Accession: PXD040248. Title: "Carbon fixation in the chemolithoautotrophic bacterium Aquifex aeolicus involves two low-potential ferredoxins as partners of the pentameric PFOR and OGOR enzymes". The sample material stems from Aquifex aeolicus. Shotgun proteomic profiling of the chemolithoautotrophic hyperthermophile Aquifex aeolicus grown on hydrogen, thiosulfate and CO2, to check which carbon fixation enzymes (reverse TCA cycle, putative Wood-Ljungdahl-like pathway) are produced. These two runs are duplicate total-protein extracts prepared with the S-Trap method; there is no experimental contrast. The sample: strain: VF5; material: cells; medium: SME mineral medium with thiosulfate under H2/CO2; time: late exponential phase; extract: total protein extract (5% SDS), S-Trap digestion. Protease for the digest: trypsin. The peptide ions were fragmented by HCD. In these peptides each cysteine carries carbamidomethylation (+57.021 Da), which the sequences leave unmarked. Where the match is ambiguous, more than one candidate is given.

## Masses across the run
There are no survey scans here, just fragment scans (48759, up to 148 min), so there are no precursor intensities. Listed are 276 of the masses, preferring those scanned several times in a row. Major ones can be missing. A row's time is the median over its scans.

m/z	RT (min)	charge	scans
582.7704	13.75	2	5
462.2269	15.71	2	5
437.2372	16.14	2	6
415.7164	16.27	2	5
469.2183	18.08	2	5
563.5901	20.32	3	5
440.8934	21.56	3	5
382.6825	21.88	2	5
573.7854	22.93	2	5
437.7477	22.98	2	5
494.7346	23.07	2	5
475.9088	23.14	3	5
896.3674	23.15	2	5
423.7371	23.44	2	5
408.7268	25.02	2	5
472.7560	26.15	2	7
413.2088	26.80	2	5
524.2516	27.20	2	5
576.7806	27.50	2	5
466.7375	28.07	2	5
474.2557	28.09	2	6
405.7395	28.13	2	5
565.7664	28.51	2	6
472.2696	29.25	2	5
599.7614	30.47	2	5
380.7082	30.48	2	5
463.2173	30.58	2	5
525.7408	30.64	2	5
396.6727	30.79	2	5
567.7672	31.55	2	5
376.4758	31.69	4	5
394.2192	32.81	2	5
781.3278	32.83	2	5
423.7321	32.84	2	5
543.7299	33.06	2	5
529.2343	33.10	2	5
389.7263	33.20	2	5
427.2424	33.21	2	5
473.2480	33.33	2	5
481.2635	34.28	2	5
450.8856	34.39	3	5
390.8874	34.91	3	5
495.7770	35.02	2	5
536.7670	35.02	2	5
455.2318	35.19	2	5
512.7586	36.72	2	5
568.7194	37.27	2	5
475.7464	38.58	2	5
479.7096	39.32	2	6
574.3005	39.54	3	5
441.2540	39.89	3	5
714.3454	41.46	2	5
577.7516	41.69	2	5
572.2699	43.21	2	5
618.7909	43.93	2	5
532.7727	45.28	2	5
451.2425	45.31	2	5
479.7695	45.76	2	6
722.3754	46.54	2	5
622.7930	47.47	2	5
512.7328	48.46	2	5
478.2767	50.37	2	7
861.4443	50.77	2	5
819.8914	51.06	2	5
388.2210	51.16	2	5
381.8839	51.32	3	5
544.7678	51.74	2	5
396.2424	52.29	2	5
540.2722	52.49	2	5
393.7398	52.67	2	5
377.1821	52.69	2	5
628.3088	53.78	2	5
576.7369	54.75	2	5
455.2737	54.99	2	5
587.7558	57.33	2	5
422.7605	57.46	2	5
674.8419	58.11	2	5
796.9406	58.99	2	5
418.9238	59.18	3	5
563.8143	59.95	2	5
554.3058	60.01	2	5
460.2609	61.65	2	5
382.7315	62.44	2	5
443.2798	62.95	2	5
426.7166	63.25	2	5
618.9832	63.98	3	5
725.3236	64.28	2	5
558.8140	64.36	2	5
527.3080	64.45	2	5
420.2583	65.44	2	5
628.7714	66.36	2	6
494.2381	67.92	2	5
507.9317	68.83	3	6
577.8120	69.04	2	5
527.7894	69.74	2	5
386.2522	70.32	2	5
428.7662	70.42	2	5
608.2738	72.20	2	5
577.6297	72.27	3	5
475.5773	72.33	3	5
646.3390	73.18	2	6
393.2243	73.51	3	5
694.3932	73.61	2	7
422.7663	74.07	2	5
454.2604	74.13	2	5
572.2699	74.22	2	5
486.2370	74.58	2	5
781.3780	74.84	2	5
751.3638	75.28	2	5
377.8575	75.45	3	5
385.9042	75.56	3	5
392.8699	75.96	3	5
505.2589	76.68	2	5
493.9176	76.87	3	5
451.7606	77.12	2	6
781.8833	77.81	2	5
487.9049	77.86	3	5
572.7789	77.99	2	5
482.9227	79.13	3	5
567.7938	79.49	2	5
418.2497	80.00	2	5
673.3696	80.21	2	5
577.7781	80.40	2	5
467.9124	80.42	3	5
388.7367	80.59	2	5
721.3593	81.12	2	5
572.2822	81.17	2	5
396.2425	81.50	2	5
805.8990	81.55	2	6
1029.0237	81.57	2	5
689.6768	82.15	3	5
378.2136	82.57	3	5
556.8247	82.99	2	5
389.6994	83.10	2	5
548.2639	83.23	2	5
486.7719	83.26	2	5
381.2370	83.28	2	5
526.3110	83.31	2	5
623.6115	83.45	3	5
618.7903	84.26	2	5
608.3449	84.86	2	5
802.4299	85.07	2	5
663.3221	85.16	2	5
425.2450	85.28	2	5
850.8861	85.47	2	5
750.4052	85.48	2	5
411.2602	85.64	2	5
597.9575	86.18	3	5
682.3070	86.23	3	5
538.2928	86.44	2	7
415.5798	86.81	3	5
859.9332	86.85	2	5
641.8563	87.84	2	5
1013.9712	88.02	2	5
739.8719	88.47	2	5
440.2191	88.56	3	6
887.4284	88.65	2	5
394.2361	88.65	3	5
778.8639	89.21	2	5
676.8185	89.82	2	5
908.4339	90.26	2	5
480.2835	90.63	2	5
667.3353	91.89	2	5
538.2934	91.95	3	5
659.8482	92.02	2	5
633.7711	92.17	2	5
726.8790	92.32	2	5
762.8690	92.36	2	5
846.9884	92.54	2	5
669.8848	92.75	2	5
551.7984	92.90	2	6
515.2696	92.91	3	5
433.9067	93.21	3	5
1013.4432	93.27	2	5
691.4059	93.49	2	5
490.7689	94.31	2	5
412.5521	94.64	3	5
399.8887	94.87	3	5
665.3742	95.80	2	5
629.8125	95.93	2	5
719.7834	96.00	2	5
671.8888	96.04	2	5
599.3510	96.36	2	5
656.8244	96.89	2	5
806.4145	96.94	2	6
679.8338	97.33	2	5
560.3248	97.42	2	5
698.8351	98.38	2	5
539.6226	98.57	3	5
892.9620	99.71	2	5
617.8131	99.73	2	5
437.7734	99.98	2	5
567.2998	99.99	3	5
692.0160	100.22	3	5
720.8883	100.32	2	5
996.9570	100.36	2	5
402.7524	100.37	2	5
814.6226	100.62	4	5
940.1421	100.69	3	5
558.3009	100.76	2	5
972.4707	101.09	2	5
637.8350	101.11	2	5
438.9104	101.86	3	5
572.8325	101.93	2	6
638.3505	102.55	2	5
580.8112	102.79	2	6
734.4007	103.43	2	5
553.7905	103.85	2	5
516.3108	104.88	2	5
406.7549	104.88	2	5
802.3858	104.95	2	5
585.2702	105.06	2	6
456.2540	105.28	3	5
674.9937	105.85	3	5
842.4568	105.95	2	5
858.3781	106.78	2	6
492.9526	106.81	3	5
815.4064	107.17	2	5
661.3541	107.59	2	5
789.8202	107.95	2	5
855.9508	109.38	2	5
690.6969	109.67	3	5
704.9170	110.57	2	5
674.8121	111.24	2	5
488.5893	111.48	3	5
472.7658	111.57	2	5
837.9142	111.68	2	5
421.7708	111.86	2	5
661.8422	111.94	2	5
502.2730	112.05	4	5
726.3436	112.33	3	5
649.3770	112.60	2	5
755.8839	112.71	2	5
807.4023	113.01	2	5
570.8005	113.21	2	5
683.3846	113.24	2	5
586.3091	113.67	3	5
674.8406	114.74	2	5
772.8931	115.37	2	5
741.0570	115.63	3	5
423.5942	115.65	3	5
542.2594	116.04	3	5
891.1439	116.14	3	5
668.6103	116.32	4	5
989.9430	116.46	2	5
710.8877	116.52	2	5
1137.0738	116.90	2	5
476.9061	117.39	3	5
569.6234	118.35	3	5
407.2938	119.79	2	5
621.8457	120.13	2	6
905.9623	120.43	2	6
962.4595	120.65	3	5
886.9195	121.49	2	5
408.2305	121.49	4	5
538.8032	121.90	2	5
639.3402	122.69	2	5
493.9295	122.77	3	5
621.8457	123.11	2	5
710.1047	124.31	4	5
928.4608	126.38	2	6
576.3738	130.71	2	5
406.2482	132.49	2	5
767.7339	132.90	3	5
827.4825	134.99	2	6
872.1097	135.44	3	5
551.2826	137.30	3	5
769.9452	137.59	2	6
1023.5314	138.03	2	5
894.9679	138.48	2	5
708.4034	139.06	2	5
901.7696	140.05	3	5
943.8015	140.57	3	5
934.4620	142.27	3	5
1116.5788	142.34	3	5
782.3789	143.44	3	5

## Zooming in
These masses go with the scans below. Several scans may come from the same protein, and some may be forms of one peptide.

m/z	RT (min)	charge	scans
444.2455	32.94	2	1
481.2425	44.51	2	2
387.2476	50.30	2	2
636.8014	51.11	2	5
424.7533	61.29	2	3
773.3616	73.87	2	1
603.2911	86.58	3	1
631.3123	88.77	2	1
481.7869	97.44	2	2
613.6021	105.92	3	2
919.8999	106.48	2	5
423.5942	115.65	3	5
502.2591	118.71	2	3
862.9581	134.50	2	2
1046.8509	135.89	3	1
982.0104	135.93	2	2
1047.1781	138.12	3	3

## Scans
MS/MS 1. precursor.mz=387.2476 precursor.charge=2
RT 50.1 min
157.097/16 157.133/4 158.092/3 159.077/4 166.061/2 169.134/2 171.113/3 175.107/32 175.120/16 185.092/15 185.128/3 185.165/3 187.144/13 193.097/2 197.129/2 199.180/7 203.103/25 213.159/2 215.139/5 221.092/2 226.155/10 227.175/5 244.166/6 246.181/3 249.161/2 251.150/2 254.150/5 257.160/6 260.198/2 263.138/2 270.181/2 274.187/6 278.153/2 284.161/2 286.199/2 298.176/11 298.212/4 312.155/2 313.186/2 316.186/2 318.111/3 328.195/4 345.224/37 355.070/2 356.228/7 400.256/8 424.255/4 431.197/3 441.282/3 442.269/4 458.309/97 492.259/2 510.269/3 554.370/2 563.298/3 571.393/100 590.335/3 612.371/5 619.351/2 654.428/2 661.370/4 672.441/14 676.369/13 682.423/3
Peak annotations:
- y1+ +R, 175.12
- y2+ +V, 274.19
- y3+ +A, 345.22
- y4+ +L, 458.31
- y5+ +I, 571.39
- y5++, 286.20
- y6+ +T, 672.44
- b2+ +TT, 203.10
- b3+ +I, 316.19
- y1-NH3+, 158.09
- y2-NH3+, 257.16
- y3-NH3+, 328.20
- y4-NH3+, 441.28
- y5-NH3+, 554.37
- y6-H2O+, 654.43
- b2-H2O+, 185.09
- b3-H2O+, 298.18
- a2+, 175.11
- LA-CO internal, 157.13
- AV internal, 171.11
- LA internal, 185.13
- TI-CO internal, 187.14
- TI-H2O internal, 197.13
- IL-CO internal, 199.18
- TI internal, 215.14
- IL internal, 227.18
- ILA internal, 298.21
Suggested sequence: TTILAVR
How sure: 0.99
Other candidates: none found

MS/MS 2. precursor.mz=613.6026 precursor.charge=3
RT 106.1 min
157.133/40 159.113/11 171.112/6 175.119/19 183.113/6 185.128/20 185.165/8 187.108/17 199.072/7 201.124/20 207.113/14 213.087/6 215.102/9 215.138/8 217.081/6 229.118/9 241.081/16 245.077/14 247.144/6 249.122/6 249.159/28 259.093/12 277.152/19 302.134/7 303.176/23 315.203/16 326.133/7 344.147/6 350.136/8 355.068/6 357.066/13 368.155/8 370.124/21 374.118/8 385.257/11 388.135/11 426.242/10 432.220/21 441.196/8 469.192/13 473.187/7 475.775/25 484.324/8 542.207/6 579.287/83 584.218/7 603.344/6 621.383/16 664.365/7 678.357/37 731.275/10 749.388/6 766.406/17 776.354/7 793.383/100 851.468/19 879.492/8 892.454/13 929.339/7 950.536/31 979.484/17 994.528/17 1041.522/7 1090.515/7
Peak annotations:
- y1+ +R, 175.12
- y2+ +Q, 303.18
- y3+ +E, 432.22
- y4+ +F, 579.29
- y5+ +V, 678.36
- y6+ +D, 793.38
- y7+ +V, 892.45
- y8+ +S, 979.48
- b2+ +EE, 259.09
- b3+ +E, 388.14
- b6+ +VDE, 731.28
- y6-NH3+, 776.35
- y9-H2O+, 1090.52
- b2-H2O+, 241.08
- b3-H2O+, 370.12
- b4-H2O+, 469.19
- b5-H2O+, 584.22
- b8-H2O+, 929.34
- SV-CO internal, 159.11
- SV internal, 187.11
- ES-H2O internal, 199.07
- EV-CO internal, 201.12
- VD internal, 215.10
- ES internal, 217.08
- EV internal, 229.12
- DE internal, 245.08
- VF internal, 247.14
- SVD internal, 302.13
- EVD-H2O internal, 326.13
- EVD internal, 344.15
- DEE internal, 374.12
- EEVD internal, 473.19
Suggested sequence: EEEVDEESVDVFEQR
How sure: 0.99
Other candidates: none found

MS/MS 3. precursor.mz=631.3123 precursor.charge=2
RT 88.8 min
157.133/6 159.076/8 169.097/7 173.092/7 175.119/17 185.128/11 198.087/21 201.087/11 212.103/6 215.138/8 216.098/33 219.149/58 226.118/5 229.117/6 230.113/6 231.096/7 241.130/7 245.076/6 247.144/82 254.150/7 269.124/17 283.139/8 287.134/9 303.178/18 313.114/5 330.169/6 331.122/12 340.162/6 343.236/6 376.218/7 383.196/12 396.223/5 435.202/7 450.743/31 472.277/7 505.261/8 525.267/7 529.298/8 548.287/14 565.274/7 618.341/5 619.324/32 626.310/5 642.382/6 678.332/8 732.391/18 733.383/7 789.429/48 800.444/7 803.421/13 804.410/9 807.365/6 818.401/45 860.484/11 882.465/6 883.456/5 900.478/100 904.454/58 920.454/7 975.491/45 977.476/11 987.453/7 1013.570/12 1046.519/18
Peak annotations:
- y1+ +R, 175.12
- y3+ +ME, 435.20
- y4+ +L, 548.29
- y5+ +A, 619.32
- y7+ +GL, 789.43
- y8+ +D, 904.45
- y9+ +A, 975.49
- b3+ +AGS, 216.10
- b4+ +A, 287.13
- b3-H2O+, 198.09
- b4-H2O+, 269.12
- b5-H2O+, 340.16
- SAA-H2O internal, 212.10
- SAA internal, 230.11
Suggested sequence: AGSAADGLALMER
How sure: 0.99
Other candidates: none found

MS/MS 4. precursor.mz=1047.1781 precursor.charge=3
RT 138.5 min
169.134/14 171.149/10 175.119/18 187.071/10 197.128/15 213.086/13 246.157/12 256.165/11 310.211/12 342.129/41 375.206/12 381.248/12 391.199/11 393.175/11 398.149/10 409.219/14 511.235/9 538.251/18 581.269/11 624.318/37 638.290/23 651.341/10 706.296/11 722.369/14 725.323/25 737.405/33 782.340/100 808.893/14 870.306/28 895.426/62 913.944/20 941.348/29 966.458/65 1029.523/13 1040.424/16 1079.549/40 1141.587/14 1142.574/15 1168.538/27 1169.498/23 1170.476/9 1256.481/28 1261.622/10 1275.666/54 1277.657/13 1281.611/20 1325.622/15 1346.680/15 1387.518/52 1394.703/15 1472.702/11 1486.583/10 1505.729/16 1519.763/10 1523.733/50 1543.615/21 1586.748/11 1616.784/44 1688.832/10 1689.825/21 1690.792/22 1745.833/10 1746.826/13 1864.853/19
Peak annotations:
- y1+ +R, 175.12
- y2+ +A, 246.16
- y3+ +Y, 409.22
- y5+ +GD, 581.27
- y6+ +G, 638.29
- y7+ +S, 725.32
- y8+ +G, 782.34
- y9+ +I, 895.43
- y10+ +A, 966.46
- y11+ +L, 1079.55
- y13+ +PV, 1275.67
- y16+ +PDE, 1616.78
- y16++, 808.89
- y17+ +E, 1745.83
- y29++, 1505.73
- b3+ +EHM, 398.15
- b4+ +L, 511.24
- b5+ +L, 624.32
- b6+ +I, 737.41
- b11+, 1168.54
- b12+ +I, 1281.61
- b13+ +I, 1394.70
- b14+ +E, 1523.73
- b17+ +PDE, 1864.85
- PV-CO internal, 169.13
- PV internal, 197.13
- PD internal, 213.09
- PVL internal, 310.21
- EPD internal, 342.13
- PVLA internal, 381.25
- PDEPV internal, 538.25
- y17+ iso1, 1746.83
Suggested sequence: EHMLLISGN[+0.9840]GDIIEPDEPVLAIGSGGDYAR
How sure: 0.90
Other candidates: none found

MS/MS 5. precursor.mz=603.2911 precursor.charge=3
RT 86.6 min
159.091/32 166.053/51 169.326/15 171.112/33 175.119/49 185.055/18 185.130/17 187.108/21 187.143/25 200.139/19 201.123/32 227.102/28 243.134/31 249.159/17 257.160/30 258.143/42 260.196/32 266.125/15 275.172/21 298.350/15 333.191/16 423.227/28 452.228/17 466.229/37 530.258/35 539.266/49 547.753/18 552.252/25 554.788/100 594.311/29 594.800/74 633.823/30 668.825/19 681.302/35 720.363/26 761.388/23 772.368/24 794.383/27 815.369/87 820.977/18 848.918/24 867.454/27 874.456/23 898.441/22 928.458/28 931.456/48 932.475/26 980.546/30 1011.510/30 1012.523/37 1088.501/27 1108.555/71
Peak annotations: none
Suggested sequence: no peptide assigned

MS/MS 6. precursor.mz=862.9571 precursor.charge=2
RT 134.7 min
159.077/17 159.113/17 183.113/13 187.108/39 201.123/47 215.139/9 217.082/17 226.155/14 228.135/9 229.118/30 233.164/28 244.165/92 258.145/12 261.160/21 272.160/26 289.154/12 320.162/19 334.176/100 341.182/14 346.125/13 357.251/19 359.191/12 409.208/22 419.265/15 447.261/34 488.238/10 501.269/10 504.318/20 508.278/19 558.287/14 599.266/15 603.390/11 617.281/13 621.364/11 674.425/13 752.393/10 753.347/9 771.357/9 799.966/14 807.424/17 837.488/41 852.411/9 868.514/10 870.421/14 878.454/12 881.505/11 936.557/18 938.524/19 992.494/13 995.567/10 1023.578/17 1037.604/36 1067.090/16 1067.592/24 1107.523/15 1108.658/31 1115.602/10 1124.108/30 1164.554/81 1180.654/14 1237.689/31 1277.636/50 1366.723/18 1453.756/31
Peak annotations:
- y2+ +PK, 244.17
- y3+ +I, 357.25
- y4+ +F, 504.32
- y5+ +V, 603.39
- y6+ +A, 674.43
- y7+ +Y, 837.49
- y8+ +V, 936.56
- y9+ +T, 1037.60
- y11+ +EA, 1237.69
- y12+ +E, 1366.72
- y13+ +S, 1453.76
- b2+ +TG, 159.08
- b3+ +L, 272.16
- b4+ +S, 359.19
- b5+ +E, 488.24
- b6+ +E, 617.28
- y2-H2O+, 226.16
- b4-H2O+, 341.18
- b6-H2O+, 599.27
- b8-H2O+, 771.36
- b9-H2O+, 870.42
- GLS internal, 258.15
- VYA internal, 334.18
- SEE internal, 346.13
Suggested sequence: TGLSEEATVYAVFIPK
How sure: 0.99
Other candidates: none found

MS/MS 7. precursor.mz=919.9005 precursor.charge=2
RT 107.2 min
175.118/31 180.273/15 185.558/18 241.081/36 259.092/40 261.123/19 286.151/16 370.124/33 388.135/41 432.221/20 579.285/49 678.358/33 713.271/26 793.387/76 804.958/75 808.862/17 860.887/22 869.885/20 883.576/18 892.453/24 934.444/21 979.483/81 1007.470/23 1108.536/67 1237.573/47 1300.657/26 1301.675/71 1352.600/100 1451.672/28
Same neutral mass as scan 2, at another charge. Shared peaks include that scan's b3+, y1+, y3+, y4+, y5+, y6+, y7+ and y8+.
Peak annotations:
- y1+ +R, 175.12
- y3+ +EQ, 432.22
- y4+ +F, 579.29
- y5+ +V, 678.36
- y6+ +D, 793.39
- y7+ +V, 892.45
- y8+ +S, 979.48
- y9+ +E, 1108.54
- y10+ +E, 1237.57
- y11+ +D, 1352.60
- y12+ +V, 1451.67
- b2+ +EE, 259.09
- b3+ +E, 388.14
- y2-NH3+, 286.15
- b2-H2O+, 241.08
- b3-H2O+, 370.12
- b6-H2O+, 713.27
Suggested sequence: EEEVDEESVDVFEQR
How sure: 0.99
Other candidates: none found

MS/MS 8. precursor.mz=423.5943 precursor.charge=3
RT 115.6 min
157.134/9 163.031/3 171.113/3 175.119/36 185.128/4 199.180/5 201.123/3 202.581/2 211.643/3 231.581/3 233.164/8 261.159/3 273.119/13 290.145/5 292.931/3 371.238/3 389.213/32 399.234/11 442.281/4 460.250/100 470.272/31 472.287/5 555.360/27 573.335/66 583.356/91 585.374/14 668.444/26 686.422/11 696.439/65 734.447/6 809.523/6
Peak annotations:
- y1+ +R, 175.12
- y2+ +D, 290.15
- y3+ +V, 389.21
- y4+ +A, 460.25
- y5+ +L, 573.34
- y6+ +L, 686.42
- b3+ +RLE, 399.23
- b4+ +A, 470.27
- b5+ +L, 583.36
- b6+ +L, 696.44
- b7+ +L, 809.52
- y2-NH3+, 273.12
- a3+, 371.24
- a5+, 555.36
- a6+, 668.44
- AL-CO internal, 157.13
- AV internal, 171.11
- AL internal, 185.13
Suggested sequence: RLEALLLAVDR
How sure: 0.99
Other candidates: none found

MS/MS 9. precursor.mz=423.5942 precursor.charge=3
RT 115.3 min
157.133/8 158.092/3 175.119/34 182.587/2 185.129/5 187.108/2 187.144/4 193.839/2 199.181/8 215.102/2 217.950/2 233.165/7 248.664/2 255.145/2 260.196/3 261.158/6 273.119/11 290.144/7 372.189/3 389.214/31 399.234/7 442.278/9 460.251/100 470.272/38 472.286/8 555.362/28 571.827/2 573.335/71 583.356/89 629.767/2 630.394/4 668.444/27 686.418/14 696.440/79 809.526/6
The same precursor as scan 8 and at about the same time. Recurring here: that scan's b6+, b7+, y1+, y2+, y3+, y4+, y5+ and y6+.
Peak annotations:
- y1+ +R, 175.12
- y2+ +D, 290.14
- y3+ +V, 389.21
- y4+ +A, 460.25
- y5+ +L, 573.34
- y6+ +L, 686.42
- b3+ +RLE, 399.23
- b4+ +A, 470.27
- b5+ +L, 583.36
- b6+ +L, 696.44
- b7+ +L, 809.53
- y1-NH3+, 158.09
- y2-NH3+, 273.12
- y3-NH3+, 372.19
- a4+, 442.28
- a5+, 555.36
- a6+, 668.44
- AL-CO internal, 157.13
- AL internal, 185.13
- VD-CO internal, 187.11
- VD internal, 215.10
Suggested sequence: RLEALLLAVDR
How sure: 0.99
Other candidates: none found

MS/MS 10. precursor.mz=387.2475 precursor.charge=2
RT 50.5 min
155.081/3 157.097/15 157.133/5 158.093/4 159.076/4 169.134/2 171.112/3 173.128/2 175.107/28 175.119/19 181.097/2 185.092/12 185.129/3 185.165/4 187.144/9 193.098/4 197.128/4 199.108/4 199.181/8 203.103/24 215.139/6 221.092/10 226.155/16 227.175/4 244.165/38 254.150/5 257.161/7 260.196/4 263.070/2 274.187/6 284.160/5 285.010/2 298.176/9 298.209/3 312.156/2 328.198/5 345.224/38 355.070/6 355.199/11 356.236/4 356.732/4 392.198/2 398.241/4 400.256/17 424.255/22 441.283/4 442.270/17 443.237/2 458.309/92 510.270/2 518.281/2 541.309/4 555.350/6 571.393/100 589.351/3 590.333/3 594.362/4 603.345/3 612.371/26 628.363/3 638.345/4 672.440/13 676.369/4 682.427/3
The same precursor as scan 1 and at about the same time. Shared peaks include that scan's b2+, y1+, y2+, y3+, y4+, y5+ and y6+.
Peak annotations:
- y1+ +R, 175.12
- y2+ +V, 274.19
- y3+ +A, 345.22
- y4+ +L, 458.31
- y5+ +I, 571.39
- y6+ +T, 672.44
- b2+ +TT, 203.10
- y1-NH3+, 158.09
- y2-NH3+, 257.16
- y3-NH3+, 328.20
- y4-NH3+, 441.28
- b2-H2O+, 185.09
- b3-H2O+, 298.18
- a2+, 175.11
- LA-CO internal, 157.13
- AV internal, 171.11
- LA internal, 185.13
- TI-CO internal, 187.14
- TI-H2O internal, 197.13
- IL-CO internal, 199.18
- TI internal, 215.14
- IL internal, 227.18
Suggested sequence: TTILAVR
How sure: 0.99
Other candidates: none found

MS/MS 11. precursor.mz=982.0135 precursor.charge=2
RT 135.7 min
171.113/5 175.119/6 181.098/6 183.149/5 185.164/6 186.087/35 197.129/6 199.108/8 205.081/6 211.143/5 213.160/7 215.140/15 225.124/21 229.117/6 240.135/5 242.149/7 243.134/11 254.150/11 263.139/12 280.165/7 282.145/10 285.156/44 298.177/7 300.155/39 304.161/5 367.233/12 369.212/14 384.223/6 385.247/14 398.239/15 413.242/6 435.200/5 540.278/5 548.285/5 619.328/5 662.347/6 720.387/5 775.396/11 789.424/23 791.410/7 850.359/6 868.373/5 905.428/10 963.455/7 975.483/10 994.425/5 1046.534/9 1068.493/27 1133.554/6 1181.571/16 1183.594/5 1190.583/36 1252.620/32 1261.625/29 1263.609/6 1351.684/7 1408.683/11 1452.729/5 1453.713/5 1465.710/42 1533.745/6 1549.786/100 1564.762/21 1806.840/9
Peak annotations:
- y1+ +R, 175.12
- y2+ +E, 304.16
- y3+ +M, 435.20
- y4+ +L, 548.29
- y5+ +A, 619.33
- y7+ +GL, 789.42
- y9+ +AD, 975.48
- y10+ +A, 1046.53
- y11+ +S, 1133.55
- y12+ +G, 1190.58
- y13+ +A, 1261.63
- y14+ +F, 1408.68
- y15+ +G, 1465.71
- y16+ +V, 1564.76
- b2+ +GQ, 186.09
- b3+ +V, 285.16
- b4+ +I, 398.24
- GLA internal, 242.15
Suggested sequence: GQVIVGFAGSAADGLALMER with an M+1 precursor
How sure: 0.99
Other candidates: none found

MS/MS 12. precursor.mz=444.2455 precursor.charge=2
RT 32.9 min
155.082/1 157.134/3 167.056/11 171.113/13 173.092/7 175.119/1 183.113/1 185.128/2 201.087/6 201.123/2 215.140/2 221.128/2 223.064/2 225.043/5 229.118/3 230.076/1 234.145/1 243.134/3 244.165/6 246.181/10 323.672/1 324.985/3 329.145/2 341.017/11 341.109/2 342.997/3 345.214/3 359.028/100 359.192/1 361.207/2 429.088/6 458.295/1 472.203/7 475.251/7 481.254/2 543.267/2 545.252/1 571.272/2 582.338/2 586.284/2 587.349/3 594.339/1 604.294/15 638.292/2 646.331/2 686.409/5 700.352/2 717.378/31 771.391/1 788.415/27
Peak annotations:
- y2+ +VK, 246.18
- y3+ +D, 361.21
- y4+ +N, 475.25
- y5+ +E, 604.29
- y6+ +L, 717.38
- y6++, 359.19
- y7+ +A, 788.42
- b2+ +VA, 171.11
- y5-H2O+, 586.28
- y6-NH3+, 700.35
- y7-NH3+, 771.39
- NDV internal, 329.15
- LEND internal, 472.20
Suggested sequence: VALENDVK
How sure: 0.99
Other candidates: none found

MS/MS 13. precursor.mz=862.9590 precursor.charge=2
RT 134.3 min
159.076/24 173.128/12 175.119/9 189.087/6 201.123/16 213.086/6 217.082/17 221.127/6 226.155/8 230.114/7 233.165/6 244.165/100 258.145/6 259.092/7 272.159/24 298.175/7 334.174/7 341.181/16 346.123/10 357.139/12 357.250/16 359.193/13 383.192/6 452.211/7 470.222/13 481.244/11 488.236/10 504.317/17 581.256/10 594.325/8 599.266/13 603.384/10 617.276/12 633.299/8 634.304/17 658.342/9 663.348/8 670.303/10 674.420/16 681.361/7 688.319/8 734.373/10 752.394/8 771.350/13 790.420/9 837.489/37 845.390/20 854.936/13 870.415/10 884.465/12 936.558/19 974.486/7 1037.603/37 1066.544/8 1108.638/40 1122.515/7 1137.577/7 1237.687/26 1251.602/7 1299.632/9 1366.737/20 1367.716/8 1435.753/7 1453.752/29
The same precursor as scan 6 and at about the same time. Recurring here: scan 6's y5+, y6+, y7+, y8+, y9+, y11+, y12+ and y13+.
Peak annotations:
- y2+ +PK, 244.17
- y3+ +I, 357.25
- y4+ +F, 504.32
- y5+ +V, 603.38
- y6+ +A, 674.42
- y7+ +Y, 837.49
- y8+ +V, 936.56
- y9+ +T, 1037.60
- y10+ +A, 1108.64
- y11+ +E, 1237.69
- y12+ +E, 1366.74
- y13+ +S, 1453.75
- b2+ +TG, 159.08
- b3+ +L, 272.16
- b4+ +S, 359.19
- b5+ +E, 488.24
- b6+ +E, 617.28
- b7+ +A, 688.32
- b11+, 1122.52
- y2-H2O+, 226.16
- y13-H2O+, 1435.75
- b4-H2O+, 341.18
- b5-H2O+, 470.22
- b6-H2O+, 599.27
- b7-H2O+, 670.30
- b8-H2O+, 771.35
- b9-H2O+, 870.42
- LS-CO internal, 173.13
- SE-CO internal, 189.09
- LS internal, 201.12
- SE internal, 217.08
- GLS internal, 258.15
- EE internal, 259.09
- VYA internal, 334.17
- SEE internal, 346.12
- YAVF internal, 481.24
Suggested sequence: TGLSEEATVYAVFIPK
How sure: 0.99
Other candidates: none found

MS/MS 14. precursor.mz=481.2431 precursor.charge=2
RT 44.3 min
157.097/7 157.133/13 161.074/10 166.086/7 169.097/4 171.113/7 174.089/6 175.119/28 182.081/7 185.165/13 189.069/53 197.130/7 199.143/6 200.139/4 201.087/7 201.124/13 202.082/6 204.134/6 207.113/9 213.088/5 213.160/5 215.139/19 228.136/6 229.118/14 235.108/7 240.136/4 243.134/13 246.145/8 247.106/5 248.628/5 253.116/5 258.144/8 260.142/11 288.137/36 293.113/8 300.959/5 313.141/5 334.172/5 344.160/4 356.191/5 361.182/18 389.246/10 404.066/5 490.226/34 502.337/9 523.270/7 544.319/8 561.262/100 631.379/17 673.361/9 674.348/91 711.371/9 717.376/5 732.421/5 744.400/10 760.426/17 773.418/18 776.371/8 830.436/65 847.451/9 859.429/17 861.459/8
Peak annotations: none
Suggested sequence: not identified

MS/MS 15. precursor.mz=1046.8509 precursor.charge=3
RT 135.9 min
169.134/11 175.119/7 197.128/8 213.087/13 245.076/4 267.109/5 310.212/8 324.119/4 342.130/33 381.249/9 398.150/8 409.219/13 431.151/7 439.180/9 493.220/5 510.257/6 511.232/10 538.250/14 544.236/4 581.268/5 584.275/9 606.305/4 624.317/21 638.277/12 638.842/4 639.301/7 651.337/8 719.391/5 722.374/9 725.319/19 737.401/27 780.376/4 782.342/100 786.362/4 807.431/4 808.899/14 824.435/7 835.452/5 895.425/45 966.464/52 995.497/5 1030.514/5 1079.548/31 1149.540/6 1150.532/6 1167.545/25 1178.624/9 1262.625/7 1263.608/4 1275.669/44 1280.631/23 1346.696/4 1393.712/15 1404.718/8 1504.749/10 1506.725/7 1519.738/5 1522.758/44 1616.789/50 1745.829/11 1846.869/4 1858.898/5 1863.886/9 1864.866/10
Relative to scan 4, the neutral mass is about 0.98 Da lighter. Shared peaks include that scan's y8+, y9+, y10+, y11+, y13+, y16+, y16++ and y17+. Shifted by that mass: that scan's b11+ to 1167.55, b12+ to 1280.63, b13+ to 1393.71, b14+ to 1522.76, b17+ to 1863.89.
Peak annotations:
- y1+ +R, 175.12
- y3+ +YA, 409.22
- y5+ +GD, 581.27
- y7+ +SG, 725.32
- y8+ +G, 782.34
- y9+ +I, 895.43
- y10+ +A, 966.46
- y11+ +L, 1079.55
- y12+ +V, 1178.62
- y13+ +P, 1275.67
- y14+ +E, 1404.72
- y15+ +D, 1519.74
- y16+ +P, 1616.79
- y16++, 808.90
- y17+ +E, 1745.83
- b2+ +EH, 267.11
- b3+ +M, 398.15
- b4+ +L, 511.23
- b5+ +L, 624.32
- b6+ +I, 737.40
- b7+ +S, 824.44
- b9+ +GN, 995.50
- b11+ +GD, 1167.55
- b11++, 584.28
- b12+ +I, 1280.63
- b13+ +I, 1393.71
- b14+ +E, 1522.76
- b17+ +PDE, 1863.89
- b4-H2O+, 493.22
- b5-H2O+, 606.31
- b6-H2O+, 719.39
- b11-H2O+, 1149.54
- b12-H2O+, 1262.63
- b12-NH3+, 1263.61
- b14-H2O+, 1504.75
- PV-CO internal, 169.13
- PV internal, 197.13
- PD internal, 213.09
- DE internal, 245.08
- PVL internal, 310.21
- EPD-H2O internal, 324.12
- EPD internal, 342.13
- PVLA internal, 381.25
- PDEP internal, 439.18
- PDEPV internal, 538.25
- PDEPVL internal, 651.34
Suggested sequence: EHMLLISGNGDIIEPDEPVLAIGSGGDYAR
How sure: 0.99
Other candidates: none found

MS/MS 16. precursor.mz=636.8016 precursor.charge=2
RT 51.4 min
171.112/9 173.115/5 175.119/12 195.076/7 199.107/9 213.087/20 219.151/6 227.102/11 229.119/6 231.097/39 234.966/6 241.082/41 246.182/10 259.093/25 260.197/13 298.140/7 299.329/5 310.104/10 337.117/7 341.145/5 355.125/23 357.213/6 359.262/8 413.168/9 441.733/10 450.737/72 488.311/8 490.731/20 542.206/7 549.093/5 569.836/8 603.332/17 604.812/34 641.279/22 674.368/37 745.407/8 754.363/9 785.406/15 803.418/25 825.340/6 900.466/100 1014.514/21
Peak annotations:
- y2+ +IK, 260.20
- y3+ +V, 359.26
- y4+ +E, 488.31
- y5+ +D, 603.33
- y6+ +A, 674.37
- y7+ +E, 803.42
- y8+ +P, 900.47
- y8++, 450.74
- y9+ +N, 1014.51
- b2+ +EE, 259.09
- y7-H2O+, 785.41
- y8-H2O++, 441.73
- b2-H2O+, 241.08
- b3-H2O+, 355.13
- a2+, 231.10
- PE-CO internal, 199.11
- PE internal, 227.10
- EV internal, 229.12
- PEA internal, 298.14
- ENP internal, 341.15
- PEAD internal, 413.17
- PEADE internal, 542.21
- PEADEV internal, 641.28
Suggested sequence: EENPEADEVIK
How sure: 0.99
Other candidates: none found

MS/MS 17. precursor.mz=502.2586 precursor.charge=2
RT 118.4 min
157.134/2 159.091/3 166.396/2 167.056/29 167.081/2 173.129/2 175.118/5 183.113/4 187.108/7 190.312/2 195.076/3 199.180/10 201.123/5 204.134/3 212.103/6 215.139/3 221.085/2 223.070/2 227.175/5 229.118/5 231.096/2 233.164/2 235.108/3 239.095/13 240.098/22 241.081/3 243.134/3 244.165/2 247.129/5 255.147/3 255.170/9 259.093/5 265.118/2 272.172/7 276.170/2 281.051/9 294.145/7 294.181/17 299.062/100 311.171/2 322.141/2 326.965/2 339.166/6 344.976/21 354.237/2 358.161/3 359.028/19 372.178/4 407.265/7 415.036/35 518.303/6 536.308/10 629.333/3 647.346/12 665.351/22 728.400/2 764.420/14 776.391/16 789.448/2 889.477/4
Peak annotations:
- y2+ +FK, 294.18
- y3+ +L, 407.27
- y4+ +E, 536.31
- y5+ +E, 665.35
- y6+ +V, 764.42
- b2+ +[-17.0265]-QQ, 240.10
- b3+ +V, 339.17
- y2-H2O+, 276.17
- b2-NH3+, 223.07
- b3-NH3+, 322.14
- a2+, 212.10
- a3+, 311.17
- VEE internal, 358.16
- EEL internal, 372.18
Suggested sequence: [-17.0265]-QQVEELFK
How sure: 0.99
Other candidates: none found

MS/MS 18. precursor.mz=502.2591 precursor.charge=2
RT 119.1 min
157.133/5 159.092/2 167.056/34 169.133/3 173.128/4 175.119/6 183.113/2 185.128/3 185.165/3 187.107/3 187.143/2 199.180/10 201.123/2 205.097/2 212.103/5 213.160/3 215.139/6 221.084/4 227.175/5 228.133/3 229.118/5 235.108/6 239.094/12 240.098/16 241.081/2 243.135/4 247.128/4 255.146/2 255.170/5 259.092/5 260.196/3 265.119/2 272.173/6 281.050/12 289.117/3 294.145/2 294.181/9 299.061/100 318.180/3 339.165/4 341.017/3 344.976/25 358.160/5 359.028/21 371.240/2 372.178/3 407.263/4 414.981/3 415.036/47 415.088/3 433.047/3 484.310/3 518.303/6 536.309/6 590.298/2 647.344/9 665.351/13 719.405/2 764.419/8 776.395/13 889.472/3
The same precursor as scan 17. The peaks in common include scan 17's b2+, b3+, y2+, y3+, y4+, y5+ and y6+.
Peak annotations:
- y2+ +FK, 294.18
- y3+ +L, 407.26
- y4+ +E, 536.31
- y5+ +E, 665.35
- y6+ +V, 764.42
- b2+ +[-17.0265]-QQ, 240.10
- b3+ +V, 339.17
- y5-H2O+, 647.34
- a2+, 212.10
Suggested sequence: [-17.0265]-QQVEELFK
How sure: 0.99
Other candidates: none found

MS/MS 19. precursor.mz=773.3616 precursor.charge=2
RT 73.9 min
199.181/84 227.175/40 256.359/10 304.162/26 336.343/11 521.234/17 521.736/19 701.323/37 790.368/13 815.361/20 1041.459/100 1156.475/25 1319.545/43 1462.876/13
Peak annotations:
- y2+ +ER, 304.16
- y6+, 701.32
- y7+ +N, 815.36
- y9+ +PE, 1041.46
- y9++, 521.23
- y10+ +D, 1156.48
- y11+ +Y, 1319.55
- b2+ +LI, 227.18
- a2+, 199.18
- y9++ iso1, 521.74
Suggested sequence: LIYDPENPNADER
How sure: 0.99
Other candidates: none found

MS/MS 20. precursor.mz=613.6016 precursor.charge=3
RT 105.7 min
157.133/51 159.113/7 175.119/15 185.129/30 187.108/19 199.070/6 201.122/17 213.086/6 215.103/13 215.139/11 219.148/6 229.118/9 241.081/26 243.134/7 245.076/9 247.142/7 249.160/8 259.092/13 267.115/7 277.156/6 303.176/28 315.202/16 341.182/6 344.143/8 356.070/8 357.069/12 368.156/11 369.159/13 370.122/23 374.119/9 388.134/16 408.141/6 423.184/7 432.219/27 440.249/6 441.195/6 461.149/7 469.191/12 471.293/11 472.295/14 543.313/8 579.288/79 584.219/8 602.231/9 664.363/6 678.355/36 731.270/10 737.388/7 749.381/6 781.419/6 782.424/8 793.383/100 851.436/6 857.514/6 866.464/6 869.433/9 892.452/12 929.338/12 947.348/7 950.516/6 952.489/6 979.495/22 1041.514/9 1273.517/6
Same precursor as scan 2 and at about the same time. Shared peaks include that scan's b6+, y1+, y2+, y3+, y4+, y5+, y6+ and y7+.
Peak annotations:
- y1+ +R, 175.12
- y2+ +Q, 303.18
- y3+ +E, 432.22
- y4+ +F, 579.29
- y5+ +V, 678.36
- y6+ +D, 793.38
- y7+ +V, 892.45
- b2+ +EE, 259.09
- b3+ +E, 388.13
- b5+ +VD, 602.23
- b6+ +E, 731.27
- b8+ +ES, 947.35
- b2-H2O+, 241.08
- b3-H2O+, 370.12
- b4-H2O+, 469.19
- b5-H2O+, 584.22
- b8-H2O+, 929.34
- SV-CO internal, 159.11
- SV internal, 187.11
- EV-CO internal, 201.12
- VD internal, 215.10
- VF-CO internal, 219.15
- EV internal, 229.12
- DE internal, 245.08
- VF internal, 247.14
- EVD internal, 344.14
- DEE internal, 374.12
- DEES internal, 461.15
Suggested sequence: EEEVDEESVDVFEQR
How sure: 0.99
Other candidates: none found

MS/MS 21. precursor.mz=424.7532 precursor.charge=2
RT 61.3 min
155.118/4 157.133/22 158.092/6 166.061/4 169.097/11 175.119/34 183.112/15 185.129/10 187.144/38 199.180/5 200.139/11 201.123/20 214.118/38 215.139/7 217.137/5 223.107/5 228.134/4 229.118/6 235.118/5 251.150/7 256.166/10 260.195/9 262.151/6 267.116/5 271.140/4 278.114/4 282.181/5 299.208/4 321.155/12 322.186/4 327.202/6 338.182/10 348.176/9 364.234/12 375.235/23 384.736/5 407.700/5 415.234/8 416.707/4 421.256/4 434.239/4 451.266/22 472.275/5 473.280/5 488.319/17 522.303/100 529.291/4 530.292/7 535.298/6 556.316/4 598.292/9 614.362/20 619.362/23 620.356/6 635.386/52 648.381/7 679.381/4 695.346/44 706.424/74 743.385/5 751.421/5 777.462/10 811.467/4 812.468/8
Peak annotations:
- y1+ +R, 175.12
- y2+ +Y, 338.18
- y3+ +L, 451.27
- y4+ +A, 522.30
- y5+ +L, 635.39
- y6+ +A, 706.42
- y7+ +A, 777.46
- b3+ +AAA, 214.12
- b4+ +L, 327.20
- y1-NH3+, 158.09
- y2-NH3+, 321.16
- y3-NH3+, 434.24
- a4+, 299.21
- AL-CO internal, 157.13
- AL internal, 185.13
- AAL internal, 256.17
Suggested sequence: AAALALYR
How sure: 0.99
Other candidates: none found

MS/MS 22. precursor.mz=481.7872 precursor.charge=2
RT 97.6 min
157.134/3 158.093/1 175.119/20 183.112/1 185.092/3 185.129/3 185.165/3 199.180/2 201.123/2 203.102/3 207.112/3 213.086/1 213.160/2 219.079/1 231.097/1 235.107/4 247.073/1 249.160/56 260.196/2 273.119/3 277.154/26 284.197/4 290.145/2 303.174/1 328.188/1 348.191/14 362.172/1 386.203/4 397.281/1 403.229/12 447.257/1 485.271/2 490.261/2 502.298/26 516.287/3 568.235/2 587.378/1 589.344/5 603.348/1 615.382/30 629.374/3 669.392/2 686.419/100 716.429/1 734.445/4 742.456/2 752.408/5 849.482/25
Peak annotations:
- y1+ +R, 175.12
- y2+ +D, 290.15
- y3+ +L, 403.23
- y4+ +V, 502.30
- y5+ +L, 615.38
- y6+ +A, 686.42
- y7+ +Y, 849.48
- b2+ +LY, 277.15
- b3+ +A, 348.19
- y1-NH3+, 158.09
- y2-NH3+, 273.12
- y3-NH3+, 386.20
- y4-NH3+, 485.27
- y6-NH3+, 669.39
- a2+, 249.16
- AL-CO internal, 157.13
- AL internal, 185.13
- LV-CO internal, 185.17
- YA-CO internal, 207.11
- LV internal, 213.16
- YA internal, 235.11
- ALV internal, 284.20
- VLD internal, 328.19
- ALVL internal, 397.28
- YALV internal, 447.26
Suggested sequence: LYALVLDR
How sure: 0.99
Other candidates: none found

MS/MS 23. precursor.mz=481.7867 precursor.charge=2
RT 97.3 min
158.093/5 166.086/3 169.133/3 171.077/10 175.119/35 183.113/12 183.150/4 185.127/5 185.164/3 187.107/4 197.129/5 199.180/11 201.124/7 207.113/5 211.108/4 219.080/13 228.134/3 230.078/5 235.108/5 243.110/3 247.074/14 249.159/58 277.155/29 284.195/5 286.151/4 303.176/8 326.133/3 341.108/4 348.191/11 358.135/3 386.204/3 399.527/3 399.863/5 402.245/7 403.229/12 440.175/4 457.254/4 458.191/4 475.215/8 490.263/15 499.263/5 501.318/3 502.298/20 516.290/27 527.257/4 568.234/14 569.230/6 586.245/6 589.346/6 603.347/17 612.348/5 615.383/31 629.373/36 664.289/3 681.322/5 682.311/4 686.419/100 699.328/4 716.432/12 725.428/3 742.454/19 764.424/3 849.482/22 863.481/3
Same precursor as scan 22 and at about the same time. Shared peaks include that scan's b2+, b3+, y1+, y3+, y4+, y5+, y6+ and y7+.
Peak annotations:
- y1+ +R, 175.12
- y3+ +LD, 403.23
- y4+ +V, 502.30
- y5+ +L, 615.38
- y6+ +A, 686.42
- y7+ +Y, 849.48
- b2+ +LY, 277.16
- b3+ +A, 348.19
- y1-NH3+, 158.09
- y3-NH3+, 386.20
- a2+, 249.16
- AL internal, 185.13
- YA-CO internal, 207.11
- YA internal, 235.11
- ALV internal, 284.20
Suggested sequence: LYALVLDR
How sure: 0.99
Other candidates: none found
Likely interfering peptide: EVDNQLLLNVQR, charge 3, m/z 480.93; its peaks: y2+ 303.18, y3+ 402.25, b4+ 458.19, y4+ 516.29, b5+ 586.25, y5+ 629.37, b6+ 699.33, y6+ 742.45

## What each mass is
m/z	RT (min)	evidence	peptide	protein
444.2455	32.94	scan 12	VALENDVK	aq_2063
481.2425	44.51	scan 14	no label	-
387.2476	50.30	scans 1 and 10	TTILAVR	hslV
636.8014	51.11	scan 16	EENPEADEVIK	aq_2063
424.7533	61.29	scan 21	AAALALYR	hslV
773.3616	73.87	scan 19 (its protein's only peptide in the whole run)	LIYDPENPNADER	flgC (rests on one peptide)
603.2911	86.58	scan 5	no label	-
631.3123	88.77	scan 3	AGSAADGLALMER	hslV
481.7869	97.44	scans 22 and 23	LYALVLDR	aq_2063
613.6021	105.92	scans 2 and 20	EEEVDEESVDVFEQR	aq_2063
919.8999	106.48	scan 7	EEEVDEESVDVFEQR	aq_2063
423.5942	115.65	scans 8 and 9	RLEALLLAVDR	hslV
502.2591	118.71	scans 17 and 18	[-17.0265]-QQVEELFK	aq_2063
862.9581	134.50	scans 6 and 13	TGLSEEATVYAVFIPK	aq_2063
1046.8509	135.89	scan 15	EHMLLISGNGDIIEPDEPVLAIGSGGDYAR	hslV
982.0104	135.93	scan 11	GQVIVGFAGSAADGLALMER with an M+1 precursor	hslV
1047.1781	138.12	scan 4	EHMLLISGN[+0.9840]GDIIEPDEPVLAIGSGGDYAR	hslV

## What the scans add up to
- Scans 1, 3, 4, 8, 9, 10, 11, 15 and 21: 6 peptides of ATP-dependent protease subunit HslV (hslV, O67587). These scans cover residues 6-12, 45-64 and 95-143 of its 176 residues.
- Scans 2, 6, 7, 12, 13, 16, 17, 18, 20, 22 and 23: 6 peptides of Uncharacterized protein aq_2063 (aq_2063, O67844). These scans cover residues 9-16, 22-52, 71-78, 82-89 and 99-109 of its 119 residues.